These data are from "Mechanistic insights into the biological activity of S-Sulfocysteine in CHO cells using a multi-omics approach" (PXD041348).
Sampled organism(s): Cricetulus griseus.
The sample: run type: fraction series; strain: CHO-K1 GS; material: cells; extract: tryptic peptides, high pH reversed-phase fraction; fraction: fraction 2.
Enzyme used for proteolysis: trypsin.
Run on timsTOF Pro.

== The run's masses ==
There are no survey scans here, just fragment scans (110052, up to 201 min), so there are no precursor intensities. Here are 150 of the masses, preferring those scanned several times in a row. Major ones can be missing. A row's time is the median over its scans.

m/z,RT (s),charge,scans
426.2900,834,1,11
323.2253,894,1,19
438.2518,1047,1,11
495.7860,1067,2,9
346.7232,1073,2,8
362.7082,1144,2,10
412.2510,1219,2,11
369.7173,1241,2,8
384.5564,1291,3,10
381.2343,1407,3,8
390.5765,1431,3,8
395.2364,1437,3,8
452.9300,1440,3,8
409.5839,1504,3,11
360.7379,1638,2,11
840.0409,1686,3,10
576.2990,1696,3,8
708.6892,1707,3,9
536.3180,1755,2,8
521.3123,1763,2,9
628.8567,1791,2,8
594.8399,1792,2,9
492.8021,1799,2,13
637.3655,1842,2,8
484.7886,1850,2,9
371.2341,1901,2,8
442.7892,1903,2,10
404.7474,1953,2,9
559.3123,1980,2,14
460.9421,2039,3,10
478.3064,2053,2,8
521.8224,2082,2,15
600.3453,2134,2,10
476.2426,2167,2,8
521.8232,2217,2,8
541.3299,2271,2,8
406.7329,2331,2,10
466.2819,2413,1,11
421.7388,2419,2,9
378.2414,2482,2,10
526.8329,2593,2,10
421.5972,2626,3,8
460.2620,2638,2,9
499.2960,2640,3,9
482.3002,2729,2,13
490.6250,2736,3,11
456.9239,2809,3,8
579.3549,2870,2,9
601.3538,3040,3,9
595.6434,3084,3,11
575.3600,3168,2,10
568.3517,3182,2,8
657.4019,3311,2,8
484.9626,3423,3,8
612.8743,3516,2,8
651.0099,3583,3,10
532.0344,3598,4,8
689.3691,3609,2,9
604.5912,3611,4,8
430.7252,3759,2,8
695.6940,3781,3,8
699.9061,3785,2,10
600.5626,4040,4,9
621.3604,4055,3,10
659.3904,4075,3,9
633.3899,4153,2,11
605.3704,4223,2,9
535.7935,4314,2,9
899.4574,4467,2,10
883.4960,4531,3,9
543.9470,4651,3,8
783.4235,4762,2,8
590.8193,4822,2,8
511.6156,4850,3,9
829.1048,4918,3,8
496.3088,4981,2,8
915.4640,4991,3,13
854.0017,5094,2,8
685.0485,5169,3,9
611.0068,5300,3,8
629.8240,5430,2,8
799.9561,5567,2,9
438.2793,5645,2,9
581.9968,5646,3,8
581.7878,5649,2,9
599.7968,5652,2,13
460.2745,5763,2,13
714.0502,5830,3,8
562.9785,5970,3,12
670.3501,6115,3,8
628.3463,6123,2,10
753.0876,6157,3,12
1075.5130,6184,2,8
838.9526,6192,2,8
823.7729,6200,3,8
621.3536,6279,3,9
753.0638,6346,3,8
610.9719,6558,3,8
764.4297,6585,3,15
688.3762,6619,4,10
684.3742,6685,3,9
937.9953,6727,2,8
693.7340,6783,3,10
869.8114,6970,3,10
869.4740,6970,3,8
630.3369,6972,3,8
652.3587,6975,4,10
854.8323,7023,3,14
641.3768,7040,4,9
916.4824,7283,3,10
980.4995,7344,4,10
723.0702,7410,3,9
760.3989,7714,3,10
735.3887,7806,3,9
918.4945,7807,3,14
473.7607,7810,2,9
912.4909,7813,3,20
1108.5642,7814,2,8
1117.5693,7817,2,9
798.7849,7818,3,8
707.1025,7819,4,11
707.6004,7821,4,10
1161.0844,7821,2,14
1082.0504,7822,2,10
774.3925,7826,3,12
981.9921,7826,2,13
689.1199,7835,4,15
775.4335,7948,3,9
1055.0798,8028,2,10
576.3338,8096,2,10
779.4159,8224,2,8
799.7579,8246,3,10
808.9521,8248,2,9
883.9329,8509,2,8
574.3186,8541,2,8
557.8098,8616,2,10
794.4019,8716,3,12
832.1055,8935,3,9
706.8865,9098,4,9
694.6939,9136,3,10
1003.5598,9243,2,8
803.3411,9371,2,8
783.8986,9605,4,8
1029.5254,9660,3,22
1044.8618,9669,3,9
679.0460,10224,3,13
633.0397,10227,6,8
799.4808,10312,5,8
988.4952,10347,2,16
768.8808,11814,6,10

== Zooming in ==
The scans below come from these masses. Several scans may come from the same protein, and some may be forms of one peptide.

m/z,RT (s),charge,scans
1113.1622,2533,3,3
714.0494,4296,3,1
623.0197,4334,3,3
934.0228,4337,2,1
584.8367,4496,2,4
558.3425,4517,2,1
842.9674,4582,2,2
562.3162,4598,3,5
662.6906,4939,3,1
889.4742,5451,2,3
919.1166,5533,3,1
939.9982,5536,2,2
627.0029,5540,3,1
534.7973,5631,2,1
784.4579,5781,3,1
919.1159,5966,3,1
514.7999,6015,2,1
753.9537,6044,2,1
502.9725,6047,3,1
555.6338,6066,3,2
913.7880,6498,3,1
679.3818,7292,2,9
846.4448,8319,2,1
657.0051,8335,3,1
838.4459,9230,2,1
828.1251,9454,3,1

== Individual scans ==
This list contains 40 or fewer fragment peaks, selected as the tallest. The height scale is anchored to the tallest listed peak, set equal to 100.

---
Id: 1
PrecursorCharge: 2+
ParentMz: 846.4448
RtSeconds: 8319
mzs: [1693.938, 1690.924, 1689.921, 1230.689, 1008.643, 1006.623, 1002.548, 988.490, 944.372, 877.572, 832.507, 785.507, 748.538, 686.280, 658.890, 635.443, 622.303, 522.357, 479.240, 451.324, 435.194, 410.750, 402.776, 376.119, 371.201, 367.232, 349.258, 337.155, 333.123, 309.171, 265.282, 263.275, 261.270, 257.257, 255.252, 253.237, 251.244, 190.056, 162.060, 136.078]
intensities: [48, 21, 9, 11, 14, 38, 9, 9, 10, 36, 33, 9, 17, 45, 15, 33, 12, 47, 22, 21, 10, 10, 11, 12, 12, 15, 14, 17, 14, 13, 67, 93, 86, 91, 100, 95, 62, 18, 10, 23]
Proposed sequence: [+42.0106]-M[+15.9949]EGPNVEELLAK[+304.2071]
Assignment confidence: 99%
Identified fragments:
* 451.324 = y1
* 522.357 = y2
* 635.443 = y3
* 748.538 = y4
* 877.572 = y5
* 1006.623 = y6
* 658.890 = y9(2+)
* 190.056 = b1
* 376.119 = b3
* 686.280 = b6
* 944.372 = b8
* 162.060 = a1

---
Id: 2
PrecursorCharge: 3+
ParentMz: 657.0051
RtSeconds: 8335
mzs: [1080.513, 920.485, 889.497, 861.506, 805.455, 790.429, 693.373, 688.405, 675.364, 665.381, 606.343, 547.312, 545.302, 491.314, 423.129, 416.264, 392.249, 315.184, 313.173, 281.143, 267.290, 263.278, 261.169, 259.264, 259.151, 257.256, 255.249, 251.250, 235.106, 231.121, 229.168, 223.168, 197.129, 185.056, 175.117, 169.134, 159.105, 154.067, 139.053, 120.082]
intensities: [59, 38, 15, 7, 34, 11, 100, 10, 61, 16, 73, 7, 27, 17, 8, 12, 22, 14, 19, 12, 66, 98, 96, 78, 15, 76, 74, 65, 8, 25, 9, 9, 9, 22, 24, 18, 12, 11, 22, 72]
Proposed sequence: [+304.2071]-SVDSPVC[+57.0215]DFLELQR
Assignment confidence: 99%
Identified fragments:
* 175.117 = y1
* 416.264 = y3
* 545.302 = y4
* 805.455 = y6
* 920.485 = y7
* 1080.513 = y8
* 392.249 = b1
* 491.314 = b2
* 606.343 = b3
* 693.373 = b4
* 790.429 = b5
* 889.497 = b6
* 675.364 = b4-18
* 665.381 = a4
* 861.506 = a6
* 169.134 = int PV-28
* 197.129 = int PV
* 120.082 = imm. F

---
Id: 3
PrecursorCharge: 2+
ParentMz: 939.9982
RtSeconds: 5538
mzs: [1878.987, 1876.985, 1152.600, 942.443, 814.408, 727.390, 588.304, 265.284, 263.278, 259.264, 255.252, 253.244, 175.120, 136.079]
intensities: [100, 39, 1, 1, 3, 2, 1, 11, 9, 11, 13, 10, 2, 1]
Proposed sequence: [+304.2071]-TSAYPLQPEDANLR
Assignment confidence: 90%
Identified fragments:
* 175.120 = y1
* 588.304 = y5
* 814.408 = y7
* 1152.600 = y10
* 727.390 = b4
* 1878.987 = prec

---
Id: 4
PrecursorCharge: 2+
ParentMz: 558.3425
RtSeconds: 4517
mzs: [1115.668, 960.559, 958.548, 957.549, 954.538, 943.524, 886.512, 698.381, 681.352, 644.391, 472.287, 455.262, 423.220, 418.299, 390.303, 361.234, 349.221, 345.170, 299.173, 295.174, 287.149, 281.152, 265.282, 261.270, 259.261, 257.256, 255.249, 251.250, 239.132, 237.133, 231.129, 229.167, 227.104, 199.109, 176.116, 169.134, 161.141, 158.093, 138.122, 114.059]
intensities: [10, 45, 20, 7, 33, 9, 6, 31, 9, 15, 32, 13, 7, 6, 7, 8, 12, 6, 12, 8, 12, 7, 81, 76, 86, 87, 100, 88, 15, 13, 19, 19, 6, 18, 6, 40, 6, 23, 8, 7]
Proposed sequence: [+304.2071]-LPEPVTR
Assignment confidence: 80%
Identified fragments:
* 472.287 = y4
* 698.381 = y6
* 418.299 = b1
* 644.391 = b3
* 158.093 = y1-17
* 455.262 = y4-17
* 681.352 = y6-17
* 390.303 = a1
* 1115.668 = prec

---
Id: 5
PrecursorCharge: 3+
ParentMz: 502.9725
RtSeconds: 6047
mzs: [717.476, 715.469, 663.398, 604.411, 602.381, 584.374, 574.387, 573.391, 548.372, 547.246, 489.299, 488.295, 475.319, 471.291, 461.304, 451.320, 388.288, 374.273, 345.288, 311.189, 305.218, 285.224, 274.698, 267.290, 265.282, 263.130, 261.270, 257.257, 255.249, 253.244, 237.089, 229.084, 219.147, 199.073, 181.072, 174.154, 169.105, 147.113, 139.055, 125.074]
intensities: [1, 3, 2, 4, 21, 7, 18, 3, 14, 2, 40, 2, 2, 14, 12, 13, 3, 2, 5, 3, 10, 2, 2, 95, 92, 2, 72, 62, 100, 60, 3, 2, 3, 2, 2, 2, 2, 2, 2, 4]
Proposed sequence: [+304.2071]-PSLLEDPK[+304.2071]
Assignment confidence: 99%
Identified fragments:
* 451.320 = y1
* 548.372 = y2
* 663.398 = y3
* 489.299 = b2
* 602.381 = b3
* 715.469 = b4
* 471.291 = b2-18
* 584.374 = b3-18
* 374.273 = a1
* 461.304 = a2
* 574.387 = a3

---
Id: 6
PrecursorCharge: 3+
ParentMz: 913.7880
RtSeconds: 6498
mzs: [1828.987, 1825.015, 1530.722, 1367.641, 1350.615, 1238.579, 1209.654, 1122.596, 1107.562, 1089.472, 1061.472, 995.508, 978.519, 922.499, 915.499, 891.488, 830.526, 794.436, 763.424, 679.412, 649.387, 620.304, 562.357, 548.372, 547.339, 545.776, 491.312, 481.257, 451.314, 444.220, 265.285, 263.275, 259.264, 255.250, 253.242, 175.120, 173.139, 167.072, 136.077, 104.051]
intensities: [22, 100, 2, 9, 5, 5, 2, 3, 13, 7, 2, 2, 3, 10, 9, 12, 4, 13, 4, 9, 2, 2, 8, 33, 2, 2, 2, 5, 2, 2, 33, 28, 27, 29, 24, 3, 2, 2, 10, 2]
Proposed sequence: [+304.2071]-SVASNQSEMEYSSLQDMPK[+304.2071]
Assignment confidence: 99%
Identified fragments:
* 451.314 = y1
* 548.372 = y2
* 679.412 = y3
* 794.436 = y4
* 922.499 = y5
* 1122.596 = y7
* 1209.654 = y8
* 491.312 = b2
* 562.357 = b3
* 649.387 = b4
* 763.424 = b5
* 891.488 = b6
* 978.519 = b7
* 1107.562 = b8
* 1238.579 = b9
* 1367.641 = b10
* 1530.722 = b11
* 1350.615 = b10-17
* 104.051 = imm. M
* 136.077 = imm. Y

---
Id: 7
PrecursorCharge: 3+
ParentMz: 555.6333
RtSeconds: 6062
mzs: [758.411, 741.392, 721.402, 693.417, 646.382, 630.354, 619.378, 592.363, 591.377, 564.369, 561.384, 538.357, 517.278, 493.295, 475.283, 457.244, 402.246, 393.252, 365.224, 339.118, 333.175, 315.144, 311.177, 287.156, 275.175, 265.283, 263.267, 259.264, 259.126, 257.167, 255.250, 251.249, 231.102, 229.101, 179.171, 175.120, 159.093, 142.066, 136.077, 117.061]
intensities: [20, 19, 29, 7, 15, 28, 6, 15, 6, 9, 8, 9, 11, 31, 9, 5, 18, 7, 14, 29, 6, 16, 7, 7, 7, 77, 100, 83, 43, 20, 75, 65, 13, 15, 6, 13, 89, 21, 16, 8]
Proposed sequence: [+304.2071]-TSVEWQIDQVR
Assignment confidence: 99%
Identified fragments:
* 175.120 = y1
* 402.246 = y3
* 517.278 = y4
* 630.354 = y5
* 758.411 = y6
* 493.295 = b2
* 592.363 = b3
* 721.402 = b4
* 741.392 = y6-17
* 475.283 = b2-18
* 564.369 = a3
* 159.093 = imm. W

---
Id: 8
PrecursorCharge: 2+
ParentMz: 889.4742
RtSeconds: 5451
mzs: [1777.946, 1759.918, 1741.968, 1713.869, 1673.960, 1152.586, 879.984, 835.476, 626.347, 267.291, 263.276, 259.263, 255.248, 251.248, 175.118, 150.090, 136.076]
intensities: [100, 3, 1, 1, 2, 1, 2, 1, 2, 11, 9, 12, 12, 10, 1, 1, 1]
Relative to scan 3, this peptide measures about 101.05 Da lighter. The peaks in common include scan 3's y1 and y10. Shifted by that mass: that scan's b4 to 626.347 (b3 here).
Proposed sequence: [+304.2071]-SAYPLQPEDANLR
Assignment confidence: 60%
Identified fragments:
* 175.118 = y1
* 1152.586 = y10
* 626.347 = b3
* 1777.946 = prec
* 136.076 = imm. Y

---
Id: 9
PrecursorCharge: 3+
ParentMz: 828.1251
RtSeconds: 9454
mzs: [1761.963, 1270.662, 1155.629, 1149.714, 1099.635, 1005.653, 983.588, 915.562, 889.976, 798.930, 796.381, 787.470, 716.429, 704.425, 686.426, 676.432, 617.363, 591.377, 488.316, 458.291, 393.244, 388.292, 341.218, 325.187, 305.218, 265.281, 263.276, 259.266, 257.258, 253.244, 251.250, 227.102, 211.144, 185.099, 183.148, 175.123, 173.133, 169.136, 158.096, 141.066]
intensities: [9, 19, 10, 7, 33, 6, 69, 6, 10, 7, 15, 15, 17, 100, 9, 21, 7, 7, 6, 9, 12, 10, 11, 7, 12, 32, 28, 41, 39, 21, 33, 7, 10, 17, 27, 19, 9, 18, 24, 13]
Proposed sequence: [+42.0106]-AASK[+304.2071]PLNALDGDPVAVESLLR
Assignment confidence: 90%
Identified fragments:
* 488.316 = y4
* 617.363 = y5
* 716.429 = y6
* 787.470 = y7
* 983.588 = y9
* 1155.629 = y11
* 1270.662 = y12
* 889.976 = y17(2+)
* 704.425 = b4
* 1099.635 = b8
* 798.930 = b13(2+)
* 1761.963 = y17-17
* 686.426 = b4-18
* 676.432 = a4
* 183.148 = int PL-28
* 211.144 = int PL
* 325.187 = int PLN
* 591.377 = int ASK[+304.2071]

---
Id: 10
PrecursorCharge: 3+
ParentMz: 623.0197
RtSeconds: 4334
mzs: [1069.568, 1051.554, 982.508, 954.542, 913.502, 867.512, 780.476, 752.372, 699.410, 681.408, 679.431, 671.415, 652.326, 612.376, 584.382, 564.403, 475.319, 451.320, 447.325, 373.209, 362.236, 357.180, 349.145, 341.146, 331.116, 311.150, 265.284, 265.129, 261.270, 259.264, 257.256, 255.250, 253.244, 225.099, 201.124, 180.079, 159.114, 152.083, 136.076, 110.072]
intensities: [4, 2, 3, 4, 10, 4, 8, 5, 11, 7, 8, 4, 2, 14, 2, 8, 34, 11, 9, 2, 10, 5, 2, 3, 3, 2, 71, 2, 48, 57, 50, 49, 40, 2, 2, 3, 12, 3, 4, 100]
Proposed sequence: [+304.2071]-GIHSVDSSTDIK[+304.2071]
Assignment confidence: 99%
Identified fragments:
* 451.320 = y1
* 564.403 = y2
* 679.431 = y3
* 780.476 = y4
* 867.512 = y5
* 954.542 = y6
* 1069.568 = y7
* 362.236 = b1
* 475.319 = b2
* 612.376 = b3
* 699.410 = b4
* 913.502 = b6
* 652.326 = b10(2+)
* 1051.554 = y7-18
* 447.325 = a2
* 584.382 = a3
* 671.415 = a4
* 110.072 = imm. H

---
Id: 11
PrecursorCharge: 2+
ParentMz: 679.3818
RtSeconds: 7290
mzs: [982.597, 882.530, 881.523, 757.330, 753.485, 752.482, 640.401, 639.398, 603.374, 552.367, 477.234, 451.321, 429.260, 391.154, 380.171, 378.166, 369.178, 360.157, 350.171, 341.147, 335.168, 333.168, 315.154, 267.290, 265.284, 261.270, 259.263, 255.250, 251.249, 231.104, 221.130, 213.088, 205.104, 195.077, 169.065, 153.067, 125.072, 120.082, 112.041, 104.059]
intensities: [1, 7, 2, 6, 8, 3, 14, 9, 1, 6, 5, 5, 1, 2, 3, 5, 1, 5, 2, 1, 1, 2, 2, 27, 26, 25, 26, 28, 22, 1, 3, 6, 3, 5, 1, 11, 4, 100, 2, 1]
Proposed sequence: [+42.0106]-STFVELSTK[+304.2071]
Assignment confidence: 99%
Identified fragments:
* 451.321 = y1
* 552.367 = y2
* 639.398 = y3
* 752.482 = y4
* 881.523 = y5
* 378.166 = b3
* 477.234 = b4
* 213.088 = b2-18
* 360.157 = b3-18
* 350.171 = a3
* 120.082 = imm. F

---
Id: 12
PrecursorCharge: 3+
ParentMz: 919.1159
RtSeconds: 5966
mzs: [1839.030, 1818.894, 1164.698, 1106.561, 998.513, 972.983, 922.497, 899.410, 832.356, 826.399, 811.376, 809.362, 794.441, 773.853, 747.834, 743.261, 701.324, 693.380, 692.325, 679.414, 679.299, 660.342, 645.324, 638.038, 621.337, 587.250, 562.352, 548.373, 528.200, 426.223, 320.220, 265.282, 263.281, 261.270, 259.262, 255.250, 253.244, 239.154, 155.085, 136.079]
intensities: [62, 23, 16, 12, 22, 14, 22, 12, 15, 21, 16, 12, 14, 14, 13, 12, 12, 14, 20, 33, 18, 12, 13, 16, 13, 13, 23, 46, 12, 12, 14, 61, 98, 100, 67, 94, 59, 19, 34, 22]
Against scan 6, the neutral mass is about 15.98 Da heavier. Recurring here: that scan's b3, y2, y3, y4 and y5.
Proposed sequence: [+304.2071]-SVASNQSEM[+15.9949]EYSSLQDMPK[+304.2071]
Assignment confidence: 90%
Identified fragments:
* 548.373 = y2
* 679.414 = y3
* 794.441 = y4
* 922.497 = y5
* 562.352 = b3

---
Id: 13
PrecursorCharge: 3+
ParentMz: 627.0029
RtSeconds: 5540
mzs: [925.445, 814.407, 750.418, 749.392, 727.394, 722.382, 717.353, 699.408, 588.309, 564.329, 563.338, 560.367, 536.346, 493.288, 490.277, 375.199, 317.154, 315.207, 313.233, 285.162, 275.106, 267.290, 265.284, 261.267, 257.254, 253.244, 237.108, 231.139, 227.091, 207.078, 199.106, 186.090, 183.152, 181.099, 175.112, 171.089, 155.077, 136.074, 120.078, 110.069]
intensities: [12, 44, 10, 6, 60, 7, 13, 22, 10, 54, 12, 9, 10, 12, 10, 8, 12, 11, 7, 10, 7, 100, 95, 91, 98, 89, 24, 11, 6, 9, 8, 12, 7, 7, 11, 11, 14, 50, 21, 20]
The same neutral mass as scan 3, at another charge and at about the same time. Recurring here: scan 3's b4, y5 and y7.
Proposed sequence: [+304.2071]-TSAYPLQPEDANLR
Assignment confidence: 90%
Identified fragments:
* 588.309 = y5
* 717.353 = y6
* 814.407 = y7
* 493.288 = b2
* 564.329 = b3
* 727.394 = b4
* 925.445 = y8-17
* 136.074 = imm. Y

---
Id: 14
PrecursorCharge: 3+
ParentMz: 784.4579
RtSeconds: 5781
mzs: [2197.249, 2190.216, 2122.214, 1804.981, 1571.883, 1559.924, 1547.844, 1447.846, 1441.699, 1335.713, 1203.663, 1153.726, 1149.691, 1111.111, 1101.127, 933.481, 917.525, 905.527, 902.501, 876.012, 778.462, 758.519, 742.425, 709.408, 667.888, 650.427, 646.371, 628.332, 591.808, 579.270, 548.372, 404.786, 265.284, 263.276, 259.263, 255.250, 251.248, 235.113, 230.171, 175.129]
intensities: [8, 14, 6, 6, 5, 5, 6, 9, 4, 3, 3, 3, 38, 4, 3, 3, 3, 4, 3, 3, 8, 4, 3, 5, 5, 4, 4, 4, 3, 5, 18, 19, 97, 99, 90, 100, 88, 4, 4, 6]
Proposed sequence: [+304.2071]-AK[+304.2071]PEDPSLLEDPK[+304.2071]
Assignment confidence: 60%
Identified fragments:
* 548.372 = y2
* 905.527 = y5
* 404.786 = b2(2+)
* 1149.691 = b5
* 1559.924 = b9
* 902.501 = b11(2+)
* 646.371 = y3-17
* 778.462 = prec-18(3+)

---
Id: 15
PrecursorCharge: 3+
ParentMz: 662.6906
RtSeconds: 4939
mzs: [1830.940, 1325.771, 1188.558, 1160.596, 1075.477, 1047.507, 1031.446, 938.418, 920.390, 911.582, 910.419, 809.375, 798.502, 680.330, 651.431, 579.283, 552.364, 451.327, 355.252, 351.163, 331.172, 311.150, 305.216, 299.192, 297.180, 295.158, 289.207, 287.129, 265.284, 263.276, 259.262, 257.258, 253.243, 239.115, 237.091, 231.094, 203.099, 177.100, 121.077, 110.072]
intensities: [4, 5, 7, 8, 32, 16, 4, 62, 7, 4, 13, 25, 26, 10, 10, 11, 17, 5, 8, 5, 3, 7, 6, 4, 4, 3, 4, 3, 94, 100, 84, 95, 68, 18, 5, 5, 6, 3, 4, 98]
Proposed sequence: [+304.2071]-C[+57.0215]NTEEHIFVTK[+304.2071]
Assignment confidence: 99%
Identified fragments:
* 552.364 = y2
* 651.431 = y3
* 798.502 = y4
* 911.582 = y5
* 579.283 = b2
* 680.330 = b3
* 809.375 = b4
* 938.418 = b5
* 1075.477 = b6
* 1188.558 = b7
* 910.419 = a5
* 110.072 = imm. H

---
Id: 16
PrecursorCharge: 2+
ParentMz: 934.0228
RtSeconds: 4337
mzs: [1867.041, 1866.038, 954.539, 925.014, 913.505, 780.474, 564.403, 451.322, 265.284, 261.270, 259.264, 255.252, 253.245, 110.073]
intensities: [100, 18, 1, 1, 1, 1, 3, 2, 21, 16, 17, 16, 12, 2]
The same neutral mass as scan 10, in a different charge state and at about the same time. The peaks in common include that scan's b6, y1, y2, y4 and y6.
Proposed sequence: [+304.2071]-GIHSVDSSTDIK[+304.2071]
Assignment confidence: 90%
Identified fragments:
* 451.322 = y1
* 564.403 = y2
* 780.474 = y4
* 954.539 = y6
* 913.505 = b6
* 925.014 = prec-18(2+)
* 1867.041 = prec
* 110.073 = imm. H

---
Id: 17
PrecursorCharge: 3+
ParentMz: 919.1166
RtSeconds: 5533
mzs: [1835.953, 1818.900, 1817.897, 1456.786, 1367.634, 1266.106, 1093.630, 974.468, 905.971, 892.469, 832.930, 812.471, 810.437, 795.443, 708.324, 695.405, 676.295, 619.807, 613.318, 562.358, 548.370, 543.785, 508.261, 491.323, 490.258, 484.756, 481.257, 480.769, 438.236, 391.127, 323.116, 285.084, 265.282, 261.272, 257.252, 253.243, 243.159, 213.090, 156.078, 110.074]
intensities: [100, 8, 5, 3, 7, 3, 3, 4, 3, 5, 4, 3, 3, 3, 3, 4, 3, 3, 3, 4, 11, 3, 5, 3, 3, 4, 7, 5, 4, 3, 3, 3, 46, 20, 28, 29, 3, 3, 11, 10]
Against scan 6, this peptide measures about 15.99 Da heavier. Shared peaks include that scan's b2, b3, b10 and y2. Moved by the same mass: that scan's y3 to 695.405, y4 to 810.437.
Proposed sequence: [+304.2071]-SVASNQSEMEYSSLQDM[+15.9949]PK[+304.2071]
Assignment confidence: 90%
Identified fragments:
* 548.370 = y2
* 695.405 = y3
* 810.437 = y4
* 613.318 = y8(2+)
* 491.323 = b2
* 562.358 = b3
* 1367.634 = b10

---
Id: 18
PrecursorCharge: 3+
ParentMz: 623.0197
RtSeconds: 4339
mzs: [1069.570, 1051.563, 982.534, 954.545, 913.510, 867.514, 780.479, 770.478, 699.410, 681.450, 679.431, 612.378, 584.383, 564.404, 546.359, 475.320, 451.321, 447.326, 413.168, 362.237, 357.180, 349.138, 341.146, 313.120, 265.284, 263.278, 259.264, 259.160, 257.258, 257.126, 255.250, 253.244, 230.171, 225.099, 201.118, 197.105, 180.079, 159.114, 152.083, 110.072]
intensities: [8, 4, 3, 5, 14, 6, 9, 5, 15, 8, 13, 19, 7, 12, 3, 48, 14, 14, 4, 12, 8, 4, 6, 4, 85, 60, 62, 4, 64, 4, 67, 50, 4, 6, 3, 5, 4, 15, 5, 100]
The same precursor as scan 10 and at about the same time. Recurring here: scan 10's b6, y1, y2, y3, y4, y5, y6 and y7.
Proposed sequence: [+304.2071]-GIHSVDSSTDIK[+304.2071]
Assignment confidence: 99%
Identified fragments:
* 451.321 = y1
* 564.404 = y2
* 679.431 = y3
* 780.479 = y4
* 867.514 = y5
* 954.545 = y6
* 1069.570 = y7
* 362.237 = b1
* 475.320 = b2
* 612.378 = b3
* 699.410 = b4
* 913.510 = b6
* 1051.563 = y7-18
* 982.534 = b7-18
* 447.326 = a2
* 584.383 = a3
* 110.072 = imm. H

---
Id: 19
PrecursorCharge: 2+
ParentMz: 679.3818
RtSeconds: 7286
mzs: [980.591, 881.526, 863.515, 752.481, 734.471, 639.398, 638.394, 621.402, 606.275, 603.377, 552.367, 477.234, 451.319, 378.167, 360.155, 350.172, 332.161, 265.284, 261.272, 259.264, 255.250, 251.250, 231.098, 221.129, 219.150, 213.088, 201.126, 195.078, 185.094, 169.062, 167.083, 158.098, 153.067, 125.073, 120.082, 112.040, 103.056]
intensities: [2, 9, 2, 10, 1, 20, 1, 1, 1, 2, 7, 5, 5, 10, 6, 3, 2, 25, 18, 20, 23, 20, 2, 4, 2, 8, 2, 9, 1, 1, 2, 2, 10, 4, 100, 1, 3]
The same precursor as scan 11 and at about the same time. Recurring here: scan 11's b3, b4, y1, y2, y3, y4 and y5.
Proposed sequence: [+42.0106]-STFVELSTK[+304.2071]
Assignment confidence: 99%
Identified fragments:
* 451.319 = y1
* 552.367 = y2
* 639.398 = y3
* 752.481 = y4
* 881.526 = y5
* 980.591 = y6
* 231.098 = b2
* 378.167 = b3
* 477.234 = b4
* 606.275 = b5
* 734.471 = y4-18
* 863.515 = y5-18
* 213.088 = b2-18
* 360.155 = b3-18
* 350.172 = a3
* 120.082 = imm. F

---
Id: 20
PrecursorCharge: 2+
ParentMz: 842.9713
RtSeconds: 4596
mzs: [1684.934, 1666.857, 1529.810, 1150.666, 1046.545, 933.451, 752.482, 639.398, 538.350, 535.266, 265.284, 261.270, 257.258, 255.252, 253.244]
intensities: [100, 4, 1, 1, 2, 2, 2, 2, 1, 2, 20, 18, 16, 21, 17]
Proposed sequence: [+304.2071]-DDQGNVLTSK[+304.2071]
Assignment confidence: 90%
Identified fragments:
* 538.350 = y2
* 639.398 = y3
* 752.482 = y4
* 1150.666 = y8
* 535.266 = b2
* 933.451 = b6
* 1046.545 = b7
* 1684.934 = prec

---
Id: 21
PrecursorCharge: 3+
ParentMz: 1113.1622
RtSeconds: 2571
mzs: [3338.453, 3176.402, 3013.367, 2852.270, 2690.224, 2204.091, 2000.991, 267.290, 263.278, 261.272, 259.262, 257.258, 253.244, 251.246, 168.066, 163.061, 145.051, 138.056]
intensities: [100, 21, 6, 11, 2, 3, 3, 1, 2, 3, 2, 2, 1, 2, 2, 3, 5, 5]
Proposed sequence: no confident match

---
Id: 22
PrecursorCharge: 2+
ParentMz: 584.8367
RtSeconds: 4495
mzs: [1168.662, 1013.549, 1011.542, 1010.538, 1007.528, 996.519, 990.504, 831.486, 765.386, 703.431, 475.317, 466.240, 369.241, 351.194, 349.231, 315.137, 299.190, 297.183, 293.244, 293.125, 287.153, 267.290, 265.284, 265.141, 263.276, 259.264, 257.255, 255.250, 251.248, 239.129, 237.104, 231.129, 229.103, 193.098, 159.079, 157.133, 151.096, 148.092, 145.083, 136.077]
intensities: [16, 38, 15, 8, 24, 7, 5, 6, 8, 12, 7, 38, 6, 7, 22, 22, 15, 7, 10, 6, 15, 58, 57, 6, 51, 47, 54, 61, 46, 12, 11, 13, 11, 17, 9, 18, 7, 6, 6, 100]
Proposed sequence: [+304.2071]-VAIDAGYR
Assignment confidence: 99%
Identified fragments:
* 466.240 = y4
* 765.386 = y7
* 475.317 = b2
* 703.431 = b4
* 831.486 = b6
* 1168.662 = prec
* 136.077 = imm. Y

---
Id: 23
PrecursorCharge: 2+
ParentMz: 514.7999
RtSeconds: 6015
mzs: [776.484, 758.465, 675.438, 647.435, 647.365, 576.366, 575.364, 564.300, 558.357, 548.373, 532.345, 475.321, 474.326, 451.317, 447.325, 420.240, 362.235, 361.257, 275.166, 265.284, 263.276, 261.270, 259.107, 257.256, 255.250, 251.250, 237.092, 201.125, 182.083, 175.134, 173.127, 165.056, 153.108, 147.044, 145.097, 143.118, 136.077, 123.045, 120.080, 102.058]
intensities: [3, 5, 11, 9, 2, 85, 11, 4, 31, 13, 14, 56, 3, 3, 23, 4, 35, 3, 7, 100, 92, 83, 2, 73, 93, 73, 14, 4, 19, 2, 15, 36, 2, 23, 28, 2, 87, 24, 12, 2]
Proposed sequence: [+304.2071]-GITVTAY
Assignment confidence: 98%
Identified fragments:
* 182.083 = y1
* 362.235 = b1
* 475.321 = b2
* 576.366 = b3
* 675.438 = b4
* 776.484 = b5
* 558.357 = b3-18
* 758.465 = b5-18
* 447.325 = a2
* 548.373 = a3
* 136.077 = imm. Y

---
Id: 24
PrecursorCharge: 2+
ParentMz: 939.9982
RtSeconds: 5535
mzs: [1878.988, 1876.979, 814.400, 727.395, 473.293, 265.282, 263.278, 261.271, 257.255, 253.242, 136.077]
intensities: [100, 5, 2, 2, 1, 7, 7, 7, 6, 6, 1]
Proposed sequence: [+304.2071]-TSAYPLQPEDANLR
Assignment confidence: 60%
Identified fragments:
* 814.400 = y7
* 727.395 = b4
* 1878.988 = prec
* 136.077 = imm. Y

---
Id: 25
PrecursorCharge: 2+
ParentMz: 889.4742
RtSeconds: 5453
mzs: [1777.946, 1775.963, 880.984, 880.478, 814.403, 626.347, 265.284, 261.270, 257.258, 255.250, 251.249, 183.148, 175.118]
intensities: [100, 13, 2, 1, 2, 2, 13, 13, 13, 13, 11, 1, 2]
Against scan 3, the neutral mass is about 101.05 Da lighter. The peaks in common include that scan's y1 and y7. Shifted by that mass: that scan's b4 to 626.347 (b3 here).
Proposed sequence: [+304.2071]-SAYPLQPEDANLR
Assignment confidence: 90%
Identified fragments:
* 175.118 = y1
* 814.403 = y7
* 626.347 = b3
* 880.478 = prec-18(2+)
* 1777.946 = prec
* 880.984 = prec-18(2+) iso1

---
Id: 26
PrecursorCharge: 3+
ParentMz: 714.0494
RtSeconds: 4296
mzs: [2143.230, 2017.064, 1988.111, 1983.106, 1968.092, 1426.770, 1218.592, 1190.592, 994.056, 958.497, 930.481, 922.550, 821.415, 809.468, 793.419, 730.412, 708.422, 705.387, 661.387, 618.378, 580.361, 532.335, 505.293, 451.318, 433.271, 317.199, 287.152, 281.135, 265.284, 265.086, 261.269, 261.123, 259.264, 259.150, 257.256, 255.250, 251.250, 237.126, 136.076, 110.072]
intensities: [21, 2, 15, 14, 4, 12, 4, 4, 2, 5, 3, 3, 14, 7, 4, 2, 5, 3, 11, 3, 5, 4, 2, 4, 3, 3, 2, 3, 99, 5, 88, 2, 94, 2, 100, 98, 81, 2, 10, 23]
Proposed sequence: [+304.2071]-QVEC[+57.0215]HPYLTQEK[+304.2071]
Assignment confidence: 90%
Identified fragments:
* 451.318 = y1
* 580.361 = y2
* 708.422 = y3
* 809.468 = y4
* 922.550 = y5
* 433.271 = b1
* 532.335 = b2
* 661.387 = b3
* 821.415 = b4
* 1218.592 = b7
* 793.419 = a4
* 1190.592 = a7
* 110.072 = imm. H
* 136.076 = imm. Y

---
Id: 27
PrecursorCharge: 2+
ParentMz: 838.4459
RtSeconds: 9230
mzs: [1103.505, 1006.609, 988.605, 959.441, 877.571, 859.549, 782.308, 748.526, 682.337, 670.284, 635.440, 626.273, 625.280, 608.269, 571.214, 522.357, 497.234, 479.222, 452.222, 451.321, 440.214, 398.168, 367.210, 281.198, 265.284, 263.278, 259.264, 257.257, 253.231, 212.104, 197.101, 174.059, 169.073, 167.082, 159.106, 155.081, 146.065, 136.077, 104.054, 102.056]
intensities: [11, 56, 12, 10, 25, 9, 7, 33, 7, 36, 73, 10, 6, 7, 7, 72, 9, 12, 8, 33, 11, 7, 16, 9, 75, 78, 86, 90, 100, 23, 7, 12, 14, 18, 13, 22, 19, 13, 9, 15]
Against scan 1, this peptide measures about 16.00 Da lighter. Shared peaks include scan 1's y1, y2, y3, y4, y5 and y6. Shifted by that mass: that scan's b1 to 174.059, b6 to 670.284.
Proposed sequence: [+42.0106]-MEGPNVEELLAK[+304.2071]
Assignment confidence: 99%
Identified fragments:
* 451.321 = y1
* 522.357 = y2
* 635.440 = y3
* 748.526 = y4
* 877.571 = y5
* 1006.609 = y6
* 174.059 = b1
* 571.214 = b5
* 670.284 = b6
* 859.549 = y5-18
* 988.605 = y6-18
* 782.308 = b7-17
* 146.065 = a1
* 398.168 = int EGPN
* 440.214 = int PNVE
* 682.337 = int PNVEEL
* 102.056 = imm. E
* 104.054 = imm. M

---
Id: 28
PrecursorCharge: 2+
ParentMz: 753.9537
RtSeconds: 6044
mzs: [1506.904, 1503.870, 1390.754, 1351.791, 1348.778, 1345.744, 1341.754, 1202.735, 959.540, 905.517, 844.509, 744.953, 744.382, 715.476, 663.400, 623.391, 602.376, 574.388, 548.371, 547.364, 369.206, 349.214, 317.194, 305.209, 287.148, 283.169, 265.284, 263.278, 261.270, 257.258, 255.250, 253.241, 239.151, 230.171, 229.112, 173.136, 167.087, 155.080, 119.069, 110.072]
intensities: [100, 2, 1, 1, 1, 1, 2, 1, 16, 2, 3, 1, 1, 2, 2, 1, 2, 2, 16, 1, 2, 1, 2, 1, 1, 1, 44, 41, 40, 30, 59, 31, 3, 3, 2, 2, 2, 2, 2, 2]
Proposed sequence: [+304.2071]-PSLLEDPK[+304.2071]
Assignment confidence: 45%
Identified fragments:
* 548.371 = y2
* 663.400 = y3
* 905.517 = y5
* 602.376 = b3
* 715.476 = b4
* 844.509 = b5
* 959.540 = b6
* 574.388 = a3
* 744.953 = prec-18(2+)
* 1506.904 = prec

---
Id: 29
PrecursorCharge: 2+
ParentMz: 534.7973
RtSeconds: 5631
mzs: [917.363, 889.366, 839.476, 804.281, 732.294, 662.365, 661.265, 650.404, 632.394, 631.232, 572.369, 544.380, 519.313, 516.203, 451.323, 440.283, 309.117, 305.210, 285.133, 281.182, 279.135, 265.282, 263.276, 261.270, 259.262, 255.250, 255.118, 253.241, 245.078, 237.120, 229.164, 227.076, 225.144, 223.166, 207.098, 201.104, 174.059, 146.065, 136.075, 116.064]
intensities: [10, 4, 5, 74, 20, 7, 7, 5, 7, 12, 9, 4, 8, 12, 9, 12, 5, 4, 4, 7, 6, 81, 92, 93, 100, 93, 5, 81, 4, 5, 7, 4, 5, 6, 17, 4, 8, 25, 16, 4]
Proposed sequence: no peptide assigned

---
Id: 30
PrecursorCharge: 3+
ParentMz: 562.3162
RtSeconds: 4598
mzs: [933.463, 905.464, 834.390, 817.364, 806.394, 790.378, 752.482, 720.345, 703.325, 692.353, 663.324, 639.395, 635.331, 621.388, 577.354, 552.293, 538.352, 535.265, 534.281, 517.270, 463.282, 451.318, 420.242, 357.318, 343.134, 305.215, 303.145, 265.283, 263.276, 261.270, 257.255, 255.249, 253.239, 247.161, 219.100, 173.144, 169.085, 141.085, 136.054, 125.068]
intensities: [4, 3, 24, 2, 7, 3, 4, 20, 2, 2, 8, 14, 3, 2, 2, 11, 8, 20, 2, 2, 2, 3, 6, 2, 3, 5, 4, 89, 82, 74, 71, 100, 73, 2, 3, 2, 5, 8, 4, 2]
Same neutral mass as scan 20, at another charge and at about the same time. The peaks in common include scan 20's b2, b6, y2, y3 and y4.
Proposed sequence: [+304.2071]-DDQGNVLTSK[+304.2071]
Assignment confidence: 99%
Identified fragments:
* 451.318 = y1
* 538.352 = y2
* 639.395 = y3
* 752.482 = y4
* 420.242 = b1
* 535.265 = b2
* 663.324 = b3
* 720.345 = b4
* 834.390 = b5
* 933.463 = b6
* 621.388 = y3-18
* 703.325 = b4-17
* 817.364 = b5-17
* 635.331 = a3
* 692.353 = a4
* 806.394 = a5
* 905.464 = a6
* 305.215 = intact tag

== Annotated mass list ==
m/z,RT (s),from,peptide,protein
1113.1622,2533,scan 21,unassigned,-
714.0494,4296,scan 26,[+304.2071]-QVEC[+57.0215]HPYLTQEK[+304.2071],AKR1B8
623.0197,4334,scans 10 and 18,[+304.2071]-GIHSVDSSTDIK[+304.2071],LAMP1
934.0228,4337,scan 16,[+304.2071]-GIHSVDSSTDIK[+304.2071],LAMP1
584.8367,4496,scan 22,[+304.2071]-VAIDAGYR,AKR1B8
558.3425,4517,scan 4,[+304.2071]-LPEPVTR (uncertain),"Rrs1, if the peptide is right"
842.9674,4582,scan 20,[+304.2071]-DDQGNVLTSK[+304.2071],AKR1B8
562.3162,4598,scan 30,[+304.2071]-DDQGNVLTSK[+304.2071],AKR1B8
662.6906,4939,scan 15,[+304.2071]-C[+57.0215]NTEEHIFVTK[+304.2071],LAMP1
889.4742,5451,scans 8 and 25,[+304.2071]-SAYPLQPEDANLR,N-acetylneuraminate-9-phosphate synthase (G3H7F9)
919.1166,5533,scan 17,[+304.2071]-SVASNQSEMEYSSLQDM[+15.9949]PK[+304.2071],Ccar2
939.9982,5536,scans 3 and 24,[+304.2071]-TSAYPLQPEDANLR,N-acetylneuraminate-9-phosphate synthase (G3H7F9)
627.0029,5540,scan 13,[+304.2071]-TSAYPLQPEDANLR,N-acetylneuraminate-9-phosphate synthase (G3H7F9)
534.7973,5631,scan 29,unassigned,-
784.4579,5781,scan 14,[+304.2071]-AK[+304.2071]PEDPSLLEDPK[+304.2071] (uncertain),"AKR1B8, if the peptide is right"
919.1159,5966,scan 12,[+304.2071]-SVASNQSEM[+15.9949]EYSSLQDMPK[+304.2071],Ccar2
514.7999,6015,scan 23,[+304.2071]-GITVTAY,AKR1B8
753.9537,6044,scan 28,[+304.2071]-PSLLEDPK[+304.2071] (only a guess),"AKR1B8, if the peptide is right"
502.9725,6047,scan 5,[+304.2071]-PSLLEDPK[+304.2071],AKR1B8
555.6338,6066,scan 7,[+304.2071]-TSVEWQIDQVR,Asl
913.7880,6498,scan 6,[+304.2071]-SVASNQSEMEYSSLQDMPK[+304.2071],Ccar2
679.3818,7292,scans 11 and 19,[+42.0106]-STFVELSTK[+304.2071],AKR1B8
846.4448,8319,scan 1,[+42.0106]-M[+15.9949]EGPNVEELLAK[+304.2071],Rrs1
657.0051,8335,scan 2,[+304.2071]-SVDSPVC[+57.0215]DFLELQR,Ccar2
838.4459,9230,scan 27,[+42.0106]-MEGPNVEELLAK[+304.2071],Rrs1
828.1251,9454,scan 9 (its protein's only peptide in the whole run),[+42.0106]-AASK[+304.2071]PLNALDGDPVAVESLLR,Csad (rests on one peptide)

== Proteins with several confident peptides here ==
- Scans 2, 6, 12 and 17: 2 peptides of Cell cycle and apoptosis regulator protein 2 isoform X2 (Ccar2, A0A9J7F066). These scans cover residues 276-289 and 712-730 of its 960 residues.
- Scans 3, 13 and 25: 2 peptides of N-acetylneuraminate-9-phosphate synthase (I79_006290, G3H7F9). These scans cover residues 186-199 of its 360 residues. Scans 8 and 24 may belong here too.
- Scans 5, 11, 19, 20, 22, 23, 26 and 30: 6 peptides of Aldose reductase-related protein 2 (AKR1B8, O08782). These scans cover residues 2-10, 34-41, 126-135, 184-195, 204-210 and 226-233 of its 316 residues. Scans 14 and 28 may belong here too.
- Scans 10, 15, 16 and 18: 2 peptides of Lysosome-associated membrane glycoprotein 1 (LAMP1, P49129). These scans cover residues 130-141 and 328-338 of its 407 residues.